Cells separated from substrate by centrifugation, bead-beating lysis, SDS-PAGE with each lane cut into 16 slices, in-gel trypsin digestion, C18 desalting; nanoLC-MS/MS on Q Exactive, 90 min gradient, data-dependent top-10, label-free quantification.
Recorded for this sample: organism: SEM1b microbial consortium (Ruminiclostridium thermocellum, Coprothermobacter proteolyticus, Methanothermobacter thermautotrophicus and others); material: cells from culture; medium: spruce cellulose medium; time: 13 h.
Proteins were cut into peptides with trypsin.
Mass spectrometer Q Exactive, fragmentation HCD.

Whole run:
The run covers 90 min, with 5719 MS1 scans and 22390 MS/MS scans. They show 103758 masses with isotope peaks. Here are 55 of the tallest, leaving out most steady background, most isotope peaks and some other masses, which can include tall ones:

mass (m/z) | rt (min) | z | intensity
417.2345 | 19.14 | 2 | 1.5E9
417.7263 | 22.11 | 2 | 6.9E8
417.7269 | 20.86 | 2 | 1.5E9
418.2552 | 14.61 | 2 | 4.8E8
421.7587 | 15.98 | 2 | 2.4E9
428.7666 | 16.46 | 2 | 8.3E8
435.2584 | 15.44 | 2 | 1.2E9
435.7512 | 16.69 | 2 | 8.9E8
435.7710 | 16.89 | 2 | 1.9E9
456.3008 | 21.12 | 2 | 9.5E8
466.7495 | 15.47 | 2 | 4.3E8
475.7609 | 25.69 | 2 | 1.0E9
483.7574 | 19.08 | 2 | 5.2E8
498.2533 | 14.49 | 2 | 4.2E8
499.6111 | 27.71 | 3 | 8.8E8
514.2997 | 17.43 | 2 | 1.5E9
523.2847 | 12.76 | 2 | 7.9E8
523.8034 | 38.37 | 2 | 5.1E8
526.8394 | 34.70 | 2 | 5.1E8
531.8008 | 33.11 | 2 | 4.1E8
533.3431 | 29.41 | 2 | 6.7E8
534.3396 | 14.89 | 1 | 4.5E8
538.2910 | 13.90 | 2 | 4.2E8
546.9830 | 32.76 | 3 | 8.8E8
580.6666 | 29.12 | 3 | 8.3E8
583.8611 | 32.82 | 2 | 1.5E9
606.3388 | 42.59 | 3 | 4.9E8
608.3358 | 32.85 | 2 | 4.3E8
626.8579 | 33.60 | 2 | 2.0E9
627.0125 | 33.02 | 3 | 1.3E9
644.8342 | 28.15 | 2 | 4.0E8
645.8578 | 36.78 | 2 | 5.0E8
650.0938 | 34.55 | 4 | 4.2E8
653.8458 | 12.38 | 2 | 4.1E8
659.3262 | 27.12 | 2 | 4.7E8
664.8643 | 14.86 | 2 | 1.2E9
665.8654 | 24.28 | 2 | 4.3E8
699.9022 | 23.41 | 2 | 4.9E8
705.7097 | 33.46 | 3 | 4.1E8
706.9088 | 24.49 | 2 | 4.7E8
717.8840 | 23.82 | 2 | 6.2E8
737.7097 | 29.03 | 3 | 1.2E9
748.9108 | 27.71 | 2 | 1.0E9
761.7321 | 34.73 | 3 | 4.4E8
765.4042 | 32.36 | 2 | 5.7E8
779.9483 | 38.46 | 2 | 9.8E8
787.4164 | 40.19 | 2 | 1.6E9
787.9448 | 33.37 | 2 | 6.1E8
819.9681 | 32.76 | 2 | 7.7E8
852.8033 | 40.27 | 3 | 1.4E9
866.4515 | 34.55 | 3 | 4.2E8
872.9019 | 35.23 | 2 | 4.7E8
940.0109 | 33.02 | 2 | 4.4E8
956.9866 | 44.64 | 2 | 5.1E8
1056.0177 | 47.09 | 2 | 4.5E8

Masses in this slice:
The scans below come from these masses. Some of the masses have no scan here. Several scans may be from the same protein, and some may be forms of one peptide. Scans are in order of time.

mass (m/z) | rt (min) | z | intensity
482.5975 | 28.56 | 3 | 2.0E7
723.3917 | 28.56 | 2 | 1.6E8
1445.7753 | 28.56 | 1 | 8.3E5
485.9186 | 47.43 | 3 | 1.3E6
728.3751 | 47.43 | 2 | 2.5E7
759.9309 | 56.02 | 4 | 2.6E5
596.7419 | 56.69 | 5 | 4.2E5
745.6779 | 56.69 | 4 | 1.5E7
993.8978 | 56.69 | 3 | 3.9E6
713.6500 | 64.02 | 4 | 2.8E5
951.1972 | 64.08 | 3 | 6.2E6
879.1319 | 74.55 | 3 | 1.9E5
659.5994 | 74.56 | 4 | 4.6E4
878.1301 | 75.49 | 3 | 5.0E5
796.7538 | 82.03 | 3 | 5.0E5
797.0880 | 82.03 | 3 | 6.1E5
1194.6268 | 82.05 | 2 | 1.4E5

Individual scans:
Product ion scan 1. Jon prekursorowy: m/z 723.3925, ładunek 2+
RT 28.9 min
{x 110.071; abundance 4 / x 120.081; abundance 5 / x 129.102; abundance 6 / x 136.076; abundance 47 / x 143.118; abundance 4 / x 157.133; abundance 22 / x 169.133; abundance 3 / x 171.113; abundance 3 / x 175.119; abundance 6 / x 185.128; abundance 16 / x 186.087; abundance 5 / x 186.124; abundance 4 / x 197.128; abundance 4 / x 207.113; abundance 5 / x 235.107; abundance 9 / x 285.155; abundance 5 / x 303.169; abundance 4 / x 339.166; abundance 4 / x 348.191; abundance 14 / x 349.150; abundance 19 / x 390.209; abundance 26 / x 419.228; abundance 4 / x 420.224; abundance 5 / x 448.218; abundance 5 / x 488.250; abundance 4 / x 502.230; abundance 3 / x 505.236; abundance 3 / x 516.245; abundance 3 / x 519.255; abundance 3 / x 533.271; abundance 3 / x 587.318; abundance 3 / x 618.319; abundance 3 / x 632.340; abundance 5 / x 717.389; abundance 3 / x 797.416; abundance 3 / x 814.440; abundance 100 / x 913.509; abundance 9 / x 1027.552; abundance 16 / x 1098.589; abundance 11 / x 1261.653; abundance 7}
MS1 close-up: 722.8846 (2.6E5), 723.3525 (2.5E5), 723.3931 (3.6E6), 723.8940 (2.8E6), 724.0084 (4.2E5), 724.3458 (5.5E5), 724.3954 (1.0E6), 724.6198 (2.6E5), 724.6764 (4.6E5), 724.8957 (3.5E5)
What it could be: {"AIYANVPVLDSGAR": "99%"}
Explained peaks:
  136.08 immonium Y
  157.13 a2
  169.13 internal-VP-CO
  175.12 y1
  185.13 b2
  186.09 internal-AN
  197.13 internal-VP
  207.11 internal-YA-CO
  235.11 internal-YA
  285.16 internal-ANV
  348.19 b3
  349.15 internal-YAN
  390.21 y4
  419.23 b4
  448.22 internal-YANV
  505.24 y5
  516.25 b5-NH3
  533.27 b5
  618.32 y6
  632.34 b6
  717.39 y7
  797.42 y8-NH3
  814.44 y8
  913.51 y9
  1027.55 y10
  1098.59 y11
  1261.65 y12

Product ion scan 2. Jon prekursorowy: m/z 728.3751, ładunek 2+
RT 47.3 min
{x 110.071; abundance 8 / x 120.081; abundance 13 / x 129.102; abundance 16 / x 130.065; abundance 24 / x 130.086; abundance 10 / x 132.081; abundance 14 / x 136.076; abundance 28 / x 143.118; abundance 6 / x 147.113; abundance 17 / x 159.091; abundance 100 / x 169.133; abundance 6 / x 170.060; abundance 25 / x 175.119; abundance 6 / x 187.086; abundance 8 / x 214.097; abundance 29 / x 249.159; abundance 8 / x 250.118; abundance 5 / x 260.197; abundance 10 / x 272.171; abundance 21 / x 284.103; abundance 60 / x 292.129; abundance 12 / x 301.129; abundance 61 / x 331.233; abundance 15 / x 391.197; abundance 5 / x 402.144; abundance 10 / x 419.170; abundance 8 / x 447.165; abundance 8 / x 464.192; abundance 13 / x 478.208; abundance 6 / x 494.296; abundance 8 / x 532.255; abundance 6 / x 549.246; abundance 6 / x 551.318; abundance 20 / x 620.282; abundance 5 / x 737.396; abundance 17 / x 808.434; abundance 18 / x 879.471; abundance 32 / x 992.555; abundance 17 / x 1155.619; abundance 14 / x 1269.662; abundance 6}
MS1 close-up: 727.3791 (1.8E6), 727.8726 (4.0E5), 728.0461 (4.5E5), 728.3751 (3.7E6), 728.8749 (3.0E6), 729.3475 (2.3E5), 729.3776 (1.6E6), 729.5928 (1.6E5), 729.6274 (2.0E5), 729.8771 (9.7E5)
What it could be: {"WNYLAAWGYALK": "99%"}
Explained peaks:
  129.10 y1-H2O
  130.09 y1-NH3
  136.08 immonium Y
  147.11 y1
  159.09 immonium W
  260.20 y2
  284.10 b2-NH3
  292.13 internal-GYA
  301.13 b2
  331.23 y3
  391.20 internal-NYL
  447.17 b3-NH3
  464.19 b3
  478.21 internal-AWGY
  494.30 y4
  551.32 y5
  737.40 y6
  808.43 y7
  879.47 y8
  992.56 y9
  1155.62 y10
  1269.66 y11

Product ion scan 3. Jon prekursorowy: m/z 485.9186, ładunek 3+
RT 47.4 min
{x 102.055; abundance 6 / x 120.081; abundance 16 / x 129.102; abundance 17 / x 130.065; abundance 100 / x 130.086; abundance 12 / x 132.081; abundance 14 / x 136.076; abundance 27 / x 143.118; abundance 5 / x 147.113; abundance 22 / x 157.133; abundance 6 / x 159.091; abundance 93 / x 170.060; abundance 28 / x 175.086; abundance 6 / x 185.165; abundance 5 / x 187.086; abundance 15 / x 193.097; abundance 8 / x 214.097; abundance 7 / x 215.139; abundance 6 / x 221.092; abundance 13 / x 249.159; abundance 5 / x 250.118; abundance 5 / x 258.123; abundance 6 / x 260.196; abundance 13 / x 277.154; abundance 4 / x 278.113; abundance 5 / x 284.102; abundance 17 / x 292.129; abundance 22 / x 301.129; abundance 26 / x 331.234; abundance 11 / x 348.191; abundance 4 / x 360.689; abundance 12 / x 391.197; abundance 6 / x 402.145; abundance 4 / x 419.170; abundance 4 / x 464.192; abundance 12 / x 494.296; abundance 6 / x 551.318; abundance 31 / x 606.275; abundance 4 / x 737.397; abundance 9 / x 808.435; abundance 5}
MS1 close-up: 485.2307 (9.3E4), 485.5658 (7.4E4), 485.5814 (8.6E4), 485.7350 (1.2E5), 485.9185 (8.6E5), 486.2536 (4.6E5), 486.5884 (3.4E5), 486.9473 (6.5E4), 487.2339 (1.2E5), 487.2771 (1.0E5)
The same neutral mass as scan 2, at another charge and at about the same time. The peaks in common include scan 2's b3, y1, y2, y3, y4, y5, y6 and y7.
What it could be: {"WNYLAAWGYALK": "99%"}
Explained peaks:
  129.10 y1-H2O
  130.09 y1-NH3
  136.08 immonium Y
  147.11 y1
  159.09 immonium W
  193.10 internal-GY-CO
  221.09 internal-GY
  249.16 internal-YL-CO
  250.12 internal-NY-CO
  258.12 internal-AW
  260.20 y2
  277.15 internal-YL
  278.11 internal-NY
  284.10 b2-NH3
  292.13 internal-GYA
  301.13 b2
  331.23 y3
  348.19 internal-YLA
  360.69 y6-NH3++
  391.20 internal-NYL
  464.19 b3
  494.30 y4
  551.32 y5
  737.40 y6
  808.44 y7

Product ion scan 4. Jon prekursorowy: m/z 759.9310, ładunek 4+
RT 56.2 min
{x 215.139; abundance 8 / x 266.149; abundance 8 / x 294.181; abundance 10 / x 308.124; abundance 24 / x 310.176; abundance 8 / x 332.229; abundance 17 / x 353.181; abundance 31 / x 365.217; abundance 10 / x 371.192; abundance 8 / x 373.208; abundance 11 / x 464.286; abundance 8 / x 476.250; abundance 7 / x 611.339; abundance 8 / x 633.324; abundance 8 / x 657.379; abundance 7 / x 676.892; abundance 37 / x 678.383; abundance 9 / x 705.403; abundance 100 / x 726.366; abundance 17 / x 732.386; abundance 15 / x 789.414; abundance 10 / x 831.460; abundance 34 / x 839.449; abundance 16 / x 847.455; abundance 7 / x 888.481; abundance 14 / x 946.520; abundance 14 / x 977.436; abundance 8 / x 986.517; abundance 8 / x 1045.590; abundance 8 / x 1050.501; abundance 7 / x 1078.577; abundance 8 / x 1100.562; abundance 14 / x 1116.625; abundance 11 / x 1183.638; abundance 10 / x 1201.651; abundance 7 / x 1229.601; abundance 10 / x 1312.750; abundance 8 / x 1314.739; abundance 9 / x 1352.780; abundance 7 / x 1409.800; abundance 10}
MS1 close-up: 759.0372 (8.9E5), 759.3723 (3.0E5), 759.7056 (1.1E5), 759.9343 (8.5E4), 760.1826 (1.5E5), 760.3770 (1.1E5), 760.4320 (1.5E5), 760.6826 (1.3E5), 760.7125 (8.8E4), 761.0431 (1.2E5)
What it could be: {"DKFEIVVPSVSILAEPPVAVVDSVVDK(+57.02)K": "35%"}
Explained peaks:
  294.18 internal-PPV
  332.23 y2
  365.22 internal-PPVA
  371.19 internal-PSVS
  464.29 internal-PPVAV
  633.32 b5
  705.40 y13++
  732.39 b6
  831.46 b7
  847.46 y7
  946.52 y8
  1045.59 y9
  1116.63 y10
  1183.64 b11-H2O
  1201.65 b11
  1312.75 y12
  1314.74 b12
  1409.80 y13

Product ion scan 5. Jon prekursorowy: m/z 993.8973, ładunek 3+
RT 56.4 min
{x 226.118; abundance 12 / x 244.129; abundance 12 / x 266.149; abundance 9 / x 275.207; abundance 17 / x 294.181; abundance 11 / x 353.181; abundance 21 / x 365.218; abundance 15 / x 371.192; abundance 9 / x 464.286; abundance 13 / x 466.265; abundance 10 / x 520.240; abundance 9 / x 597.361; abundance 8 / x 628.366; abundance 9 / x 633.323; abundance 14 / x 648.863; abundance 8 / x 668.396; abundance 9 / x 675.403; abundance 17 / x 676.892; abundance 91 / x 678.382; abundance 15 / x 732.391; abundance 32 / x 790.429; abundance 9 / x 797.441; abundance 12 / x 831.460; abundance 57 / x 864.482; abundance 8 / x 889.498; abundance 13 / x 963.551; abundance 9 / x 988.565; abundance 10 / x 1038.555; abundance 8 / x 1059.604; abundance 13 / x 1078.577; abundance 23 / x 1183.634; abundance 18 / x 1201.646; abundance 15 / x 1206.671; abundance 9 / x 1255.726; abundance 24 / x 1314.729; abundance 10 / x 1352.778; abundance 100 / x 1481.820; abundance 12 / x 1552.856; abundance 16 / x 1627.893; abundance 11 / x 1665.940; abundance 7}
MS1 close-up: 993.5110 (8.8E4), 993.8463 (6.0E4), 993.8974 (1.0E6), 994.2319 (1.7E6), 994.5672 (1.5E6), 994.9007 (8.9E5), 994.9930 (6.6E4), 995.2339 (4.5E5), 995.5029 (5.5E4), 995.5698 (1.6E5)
What it could be: {"DKFEIVVPSVSILAEPPVAVVDSVVDKK": "99%"}
Explained peaks:
  226.12 b2-H2O
  244.13 b2
  275.21 y2
  294.18 internal-PPV
  365.22 internal-PPVA
  371.19 internal-PSVS
  464.29 internal-PPVAV
  520.24 b4
  597.36 internal-PSVSIL
  628.37 y12++
  633.32 b5
  648.86 b12-H2O++
  675.40 y6
  676.89 y13++
  732.39 b6
  790.43 y7
  831.46 b7
  889.50 y8
  988.57 y9
  1059.60 y10
  1183.63 b11-H2O
  1201.65 b11
  1255.73 y12
  1314.73 b12
  1352.78 y13
  1481.82 y14
  1552.86 y15
  1627.89 b15
  1665.94 y16

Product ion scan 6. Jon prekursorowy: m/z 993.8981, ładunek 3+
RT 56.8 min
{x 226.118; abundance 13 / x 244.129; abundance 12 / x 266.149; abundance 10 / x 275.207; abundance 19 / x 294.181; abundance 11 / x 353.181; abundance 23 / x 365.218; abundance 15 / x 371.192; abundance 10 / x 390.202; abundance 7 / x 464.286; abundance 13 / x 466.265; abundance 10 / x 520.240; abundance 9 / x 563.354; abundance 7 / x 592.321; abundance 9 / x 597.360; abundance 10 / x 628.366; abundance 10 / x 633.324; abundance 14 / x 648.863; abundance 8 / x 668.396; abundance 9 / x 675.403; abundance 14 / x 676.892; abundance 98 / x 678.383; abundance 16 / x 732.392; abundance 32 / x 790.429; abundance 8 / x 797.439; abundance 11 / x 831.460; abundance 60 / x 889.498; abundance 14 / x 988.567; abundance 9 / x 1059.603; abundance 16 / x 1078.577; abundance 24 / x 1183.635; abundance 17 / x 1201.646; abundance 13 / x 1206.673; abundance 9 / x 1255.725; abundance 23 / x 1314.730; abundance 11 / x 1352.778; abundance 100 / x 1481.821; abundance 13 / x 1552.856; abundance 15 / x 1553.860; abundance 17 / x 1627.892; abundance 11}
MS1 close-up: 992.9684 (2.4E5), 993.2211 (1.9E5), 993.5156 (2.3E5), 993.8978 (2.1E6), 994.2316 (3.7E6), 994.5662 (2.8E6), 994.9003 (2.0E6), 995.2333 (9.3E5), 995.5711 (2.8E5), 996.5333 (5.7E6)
The same precursor as scan 5 and at about the same time. Shared peaks include scan 5's y9, y10, y12, y12++, y13, y13++, y14 and y15.
What it could be: {"DKFEIVVPSVSILAEPPVAVVDSVVDKK": "99%"}
Explained peaks:
  226.12 b2-H2O
  244.13 b2
  275.21 y2
  294.18 internal-PPV
  365.22 internal-PPVA
  371.19 internal-PSVS
  390.20 internal-FEI
  464.29 internal-PPVAV
  520.24 b4
  563.35 internal-PPVAVV
  592.32 b11-H2O++
  597.36 internal-PSVSIL
  628.37 y12++
  633.32 b5
  648.86 b12-H2O++
  675.40 y6
  676.89 y13++
  732.39 b6
  790.43 y7
  831.46 b7
  889.50 y8
  988.57 y9
  1059.60 y10
  1183.64 b11-H2O
  1201.65 b11
  1255.73 y12
  1314.73 b12
  1352.78 y13
  1481.82 y14
  1552.86 y15
  1553.86 y15 isotope
  1627.89 b15

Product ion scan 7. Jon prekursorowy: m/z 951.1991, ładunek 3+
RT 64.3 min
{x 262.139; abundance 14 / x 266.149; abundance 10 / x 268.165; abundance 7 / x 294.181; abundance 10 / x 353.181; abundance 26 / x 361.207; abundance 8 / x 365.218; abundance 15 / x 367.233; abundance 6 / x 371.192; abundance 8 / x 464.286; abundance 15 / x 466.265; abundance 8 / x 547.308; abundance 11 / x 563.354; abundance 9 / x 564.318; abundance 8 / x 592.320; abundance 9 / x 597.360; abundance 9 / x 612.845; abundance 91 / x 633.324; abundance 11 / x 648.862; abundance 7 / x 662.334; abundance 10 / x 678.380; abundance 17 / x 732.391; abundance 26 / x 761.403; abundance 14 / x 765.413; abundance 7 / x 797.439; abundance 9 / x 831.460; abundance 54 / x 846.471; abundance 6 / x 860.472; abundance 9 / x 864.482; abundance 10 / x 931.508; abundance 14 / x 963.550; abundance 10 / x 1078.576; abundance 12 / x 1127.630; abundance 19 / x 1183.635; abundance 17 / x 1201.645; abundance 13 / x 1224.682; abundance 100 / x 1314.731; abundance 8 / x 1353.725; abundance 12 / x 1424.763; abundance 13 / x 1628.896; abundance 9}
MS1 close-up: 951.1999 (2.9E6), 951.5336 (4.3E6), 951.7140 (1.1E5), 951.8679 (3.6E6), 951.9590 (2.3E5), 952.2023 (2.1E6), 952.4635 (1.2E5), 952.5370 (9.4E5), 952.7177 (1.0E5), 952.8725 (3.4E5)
Relative to scan 5, this peptide measures about 128.09 Da lighter. The peaks in common include that scan's b5, b6, b7, b11 and b12. Moved by the same mass: that scan's y6 to 547.31 (y5 here), y7 to 662.33 (y6 here), y8 to 761.40 (y7 here), y9 to 860.47 (y8 here), y10 to 931.51 (y9 here).
What it could be: {"DKFEIVVPSVSILAEPPVAVVDSVVDK": "99%"}
Explained peaks:
  262.14 y2
  268.17 internal-PVA
  294.18 internal-PPV
  361.21 y3
  365.22 internal-PPVA
  367.23 internal-PVAV
  371.19 internal-PSVS
  464.29 internal-PPVAV
  547.31 y5
  563.35 internal-PPVAVV
  564.32 y11++
  592.32 b11-H2O++
  597.36 internal-PSVSIL
  612.85 y12++
  633.32 b5
  648.86 b12-H2O++
  662.33 y6
  732.39 b6
  761.40 y7
  831.46 b7
  860.47 y8
  931.51 y9
  1127.63 y11
  1183.64 b11-H2O
  1201.65 b11
  1224.68 y12
  1314.73 b12
  1353.73 y13
  1424.76 y14

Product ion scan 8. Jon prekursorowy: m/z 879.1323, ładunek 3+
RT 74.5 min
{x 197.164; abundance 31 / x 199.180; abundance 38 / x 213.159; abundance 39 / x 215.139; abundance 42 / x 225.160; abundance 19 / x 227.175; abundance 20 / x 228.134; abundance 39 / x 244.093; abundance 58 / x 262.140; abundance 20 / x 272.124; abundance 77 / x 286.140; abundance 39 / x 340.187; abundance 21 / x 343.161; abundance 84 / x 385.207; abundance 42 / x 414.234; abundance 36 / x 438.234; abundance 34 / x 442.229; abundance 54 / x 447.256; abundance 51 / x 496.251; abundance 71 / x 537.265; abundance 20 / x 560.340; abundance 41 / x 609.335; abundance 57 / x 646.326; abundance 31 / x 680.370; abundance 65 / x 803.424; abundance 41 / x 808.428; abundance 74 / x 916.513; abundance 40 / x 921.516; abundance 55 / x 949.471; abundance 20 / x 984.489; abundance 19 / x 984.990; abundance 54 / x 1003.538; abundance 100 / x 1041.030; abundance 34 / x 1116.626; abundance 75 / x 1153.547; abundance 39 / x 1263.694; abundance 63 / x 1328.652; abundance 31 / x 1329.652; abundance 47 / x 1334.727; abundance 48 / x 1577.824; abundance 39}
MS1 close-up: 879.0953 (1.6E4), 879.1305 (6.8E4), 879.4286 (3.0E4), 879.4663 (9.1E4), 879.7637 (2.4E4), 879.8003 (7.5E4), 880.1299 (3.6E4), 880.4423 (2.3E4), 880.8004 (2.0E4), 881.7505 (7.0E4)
What it could be: {"GLGDVLIAW(+3.99)ENEAFLSLNELGKDK": "85%"}
Explained peaks:
  199.18 internal-LI-CO
  213.16 internal-VL
  227.18 internal-LI
  228.13 b3
  244.09 internal-EN
  262.14 y2
  272.12 internal-GDV
  286.14 internal-LGD
  343.16 b4
  385.21 internal-LGDV
  414.23 a5
  442.23 b5
  447.26 y4
  560.34 y5
  803.42 y7
  916.51 y8
  984.49 y17++
  1003.54 y9
  1041.03 y18++
  1116.63 y10
  1263.69 y11
  1334.73 y12
  1577.82 y14

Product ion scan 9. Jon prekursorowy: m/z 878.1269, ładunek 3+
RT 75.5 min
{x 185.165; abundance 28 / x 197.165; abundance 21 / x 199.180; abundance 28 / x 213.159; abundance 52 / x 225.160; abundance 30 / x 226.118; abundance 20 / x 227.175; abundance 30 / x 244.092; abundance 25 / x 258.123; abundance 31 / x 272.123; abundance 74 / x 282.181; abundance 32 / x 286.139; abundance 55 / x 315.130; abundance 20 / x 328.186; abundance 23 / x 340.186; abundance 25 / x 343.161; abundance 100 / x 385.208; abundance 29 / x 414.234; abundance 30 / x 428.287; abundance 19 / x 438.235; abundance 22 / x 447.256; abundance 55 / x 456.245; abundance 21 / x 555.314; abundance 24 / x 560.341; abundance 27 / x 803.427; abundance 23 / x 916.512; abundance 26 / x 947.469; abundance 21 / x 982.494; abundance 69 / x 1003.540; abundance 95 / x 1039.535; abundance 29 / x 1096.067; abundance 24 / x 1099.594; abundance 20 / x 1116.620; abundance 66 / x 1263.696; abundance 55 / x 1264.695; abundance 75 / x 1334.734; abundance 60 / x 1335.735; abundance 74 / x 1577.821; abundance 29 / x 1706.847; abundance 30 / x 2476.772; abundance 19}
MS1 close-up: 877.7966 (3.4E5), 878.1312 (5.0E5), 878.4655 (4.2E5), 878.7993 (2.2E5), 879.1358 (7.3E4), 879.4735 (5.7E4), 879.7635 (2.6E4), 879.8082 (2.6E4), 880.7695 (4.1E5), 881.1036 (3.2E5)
What it could be: {"GLGDVLIAWENEAFLSLNELGKDK at M+1": "75%", "GLGDVLIAWEN(+0.98)EAFLSLNELGKDK": "15%", "GLGDLVIAWENEAFLSLNELGKDK at M+1": "10%"}
Explained peaks (best match):
  185.17 internal-VL-CO
  199.18 internal-LI-CO
  213.16 internal-VL
  227.18 internal-LI
  244.09 internal-EN
  258.12 internal-AW
  272.12 internal-GDV
  286.14 internal-LGD
  315.13 internal-NEA
  328.19 internal-DVL
  343.16 b4
  385.21 internal-LGDV
  414.23 internal-LGKD
  447.26 y4
  555.31 b6
  560.34 y5
  803.43 y7
  916.51 y8
  982.49 y17++
  1003.54 y9
  1099.59 y10-NH3
  1116.62 y10
  1263.70 y11
  1264.70 y11 isotope
  1334.73 y12
  1335.74 y12 isotope
  1577.82 y14
  1706.85 y15

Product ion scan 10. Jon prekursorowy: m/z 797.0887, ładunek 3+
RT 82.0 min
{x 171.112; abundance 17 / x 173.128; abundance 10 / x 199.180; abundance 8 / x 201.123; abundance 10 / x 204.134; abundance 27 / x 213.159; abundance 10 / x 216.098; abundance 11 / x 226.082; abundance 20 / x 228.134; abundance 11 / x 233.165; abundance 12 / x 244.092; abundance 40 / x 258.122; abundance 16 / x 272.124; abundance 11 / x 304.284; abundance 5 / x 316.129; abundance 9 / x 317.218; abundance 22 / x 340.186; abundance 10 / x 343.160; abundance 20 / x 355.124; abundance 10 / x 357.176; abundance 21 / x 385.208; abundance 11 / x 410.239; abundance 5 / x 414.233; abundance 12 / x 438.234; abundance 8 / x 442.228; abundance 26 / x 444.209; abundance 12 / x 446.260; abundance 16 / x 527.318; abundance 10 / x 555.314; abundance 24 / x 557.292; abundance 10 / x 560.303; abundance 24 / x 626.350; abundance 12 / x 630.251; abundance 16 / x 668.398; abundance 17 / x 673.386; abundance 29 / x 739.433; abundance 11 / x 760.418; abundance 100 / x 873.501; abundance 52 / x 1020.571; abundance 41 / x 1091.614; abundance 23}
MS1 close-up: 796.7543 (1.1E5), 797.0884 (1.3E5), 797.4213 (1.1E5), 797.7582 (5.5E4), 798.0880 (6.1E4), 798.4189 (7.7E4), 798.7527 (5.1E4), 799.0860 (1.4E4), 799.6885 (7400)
What it could be: {"GLGDVLIAWENEAFLSLNELGK at M+1": "98%"}
Explained peaks:
  171.11 b2
  173.13 internal-LS-CO
  201.12 internal-LS
  204.13 y2
  213.16 internal-VL
  216.10 internal-EN-CO
  226.08 internal-EN-H2O
  228.13 b3
  244.09 internal-EN
  258.12 internal-AW
  272.12 internal-GDV
  316.13 internal-WE
  317.22 y3
  343.16 b4
  357.18 internal-LNE
  385.21 internal-LGDV
  414.23 a5
  442.23 b5
  444.21 internal-SLNE
  446.26 y4
  527.32 a6
  555.31 b6
  560.30 y5
  668.40 b7
  673.39 y6
  739.43 b8
  760.42 y7
  873.50 y8
  1020.57 y9
  1091.61 y10

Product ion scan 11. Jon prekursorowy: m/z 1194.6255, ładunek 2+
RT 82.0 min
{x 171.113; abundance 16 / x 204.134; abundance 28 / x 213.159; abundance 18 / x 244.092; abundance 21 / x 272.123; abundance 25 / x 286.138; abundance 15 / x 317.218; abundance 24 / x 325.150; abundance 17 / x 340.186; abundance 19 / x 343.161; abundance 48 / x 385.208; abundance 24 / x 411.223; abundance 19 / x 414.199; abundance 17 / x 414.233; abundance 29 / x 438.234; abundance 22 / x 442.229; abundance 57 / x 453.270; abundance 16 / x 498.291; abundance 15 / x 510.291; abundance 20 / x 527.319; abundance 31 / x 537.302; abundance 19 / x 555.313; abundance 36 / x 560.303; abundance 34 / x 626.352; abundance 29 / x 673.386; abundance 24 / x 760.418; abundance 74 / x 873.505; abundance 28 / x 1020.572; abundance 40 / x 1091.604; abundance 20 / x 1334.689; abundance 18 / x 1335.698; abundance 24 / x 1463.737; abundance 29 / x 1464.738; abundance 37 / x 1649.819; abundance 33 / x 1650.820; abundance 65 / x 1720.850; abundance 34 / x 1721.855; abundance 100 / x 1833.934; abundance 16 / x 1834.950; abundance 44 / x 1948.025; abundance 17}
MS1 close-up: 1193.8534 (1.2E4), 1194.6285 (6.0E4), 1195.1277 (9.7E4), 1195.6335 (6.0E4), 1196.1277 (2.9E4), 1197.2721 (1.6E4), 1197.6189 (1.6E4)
What it could be: {"GLGDVLIAWENEAFLSLNELGK": "99%"}
Explained peaks:
  171.11 b2
  204.13 y2
  213.16 internal-VL
  244.09 internal-EN
  272.12 internal-GDV
  286.14 internal-LGD
  317.22 y3
  325.15 b4-H2O
  343.16 b4
  385.21 internal-LGDV
  414.20 internal-NELG
  414.23 a5
  442.23 b5
  527.32 a6
  537.30 b6-H2O
  555.31 b6
  560.30 y5
  673.39 y6
  760.42 y7
  873.51 y8
  1020.57 y9
  1091.60 y10
  1334.69 y12
  1335.70 y12 isotope
  1463.74 y13
  1464.74 y13 isotope
  1649.82 y14
  1650.82 y14 isotope
  1720.85 y15
  1833.93 y16

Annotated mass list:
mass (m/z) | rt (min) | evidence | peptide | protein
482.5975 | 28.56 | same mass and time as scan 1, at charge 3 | AIYANVPVLDSGAR | Sulfate ABC transporter, periplasmic sulfate-binding protein (A3DIF4)
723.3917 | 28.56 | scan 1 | AIYANVPVLDSGAR | Sulfate ABC transporter, periplasmic sulfate-binding protein (A3DIF4)
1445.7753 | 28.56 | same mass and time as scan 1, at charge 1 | AIYANVPVLDSGAR | Sulfate ABC transporter, periplasmic sulfate-binding protein (A3DIF4)
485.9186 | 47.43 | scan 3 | WNYLAAWGYALK | Sulfate ABC transporter, periplasmic sulfate-binding protein (A3DIF4)
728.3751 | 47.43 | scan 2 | WNYLAAWGYALK | Sulfate ABC transporter, periplasmic sulfate-binding protein (A3DIF4)
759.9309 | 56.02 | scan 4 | DKFEIVVPSVSILAEPPVAVVDSVVDK(+57.02)K (only a guess) | Sulfate ABC transporter, periplasmic sulfate-binding protein (A3DIF4), if the peptide is right
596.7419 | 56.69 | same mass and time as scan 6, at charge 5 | DKFEIVVPSVSILAEPPVAVVDSVVDKK | Sulfate ABC transporter, periplasmic sulfate-binding protein (A3DIF4)
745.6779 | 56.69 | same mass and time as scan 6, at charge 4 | DKFEIVVPSVSILAEPPVAVVDSVVDKK | Sulfate ABC transporter, periplasmic sulfate-binding protein (A3DIF4)
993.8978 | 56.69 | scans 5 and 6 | DKFEIVVPSVSILAEPPVAVVDSVVDKK | Sulfate ABC transporter, periplasmic sulfate-binding protein (A3DIF4)
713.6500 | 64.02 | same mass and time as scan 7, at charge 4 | DKFEIVVPSVSILAEPPVAVVDSVVDK | Sulfate ABC transporter, periplasmic sulfate-binding protein (A3DIF4)
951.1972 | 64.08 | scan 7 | DKFEIVVPSVSILAEPPVAVVDSVVDK | Sulfate ABC transporter, periplasmic sulfate-binding protein (A3DIF4)
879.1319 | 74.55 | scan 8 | GLGDVLIAW(+3.99)ENEAFLSLNELGKDK | Sulfate ABC transporter, periplasmic sulfate-binding protein (A3DIF4)
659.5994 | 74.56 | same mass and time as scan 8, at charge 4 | GLGDVLIAW(+3.99)ENEAFLSLNELGKDK | Sulfate ABC transporter, periplasmic sulfate-binding protein (A3DIF4)
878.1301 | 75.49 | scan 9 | GLGDVLIAWENEAFLSLNELGKDK at M+1 (uncertain) | Sulfate ABC transporter, periplasmic sulfate-binding protein (A3DIF4)
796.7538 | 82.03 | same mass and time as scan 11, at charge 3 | GLGDVLIAWENEAFLSLNELGK | Sulfate ABC transporter, periplasmic sulfate-binding protein (A3DIF4)
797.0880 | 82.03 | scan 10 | GLGDVLIAWENEAFLSLNELGK at M+1 | Sulfate ABC transporter, periplasmic sulfate-binding protein (A3DIF4)
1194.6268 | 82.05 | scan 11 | GLGDVLIAWENEAFLSLNELGK | Sulfate ABC transporter, periplasmic sulfate-binding protein (A3DIF4)

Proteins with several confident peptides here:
- Scans 1, 2, 3, 5, 6, 7, 8, 9, 10 and 11: 6 peptides of Sulfate ABC transporter, periplasmic sulfate-binding protein (Cthe_2531, A3DIF4, Acetivibrio thermocellus). These scans cover residues 180-191, 206-219 and 229-278 of its 356 residues. Scan 4 may belong here too.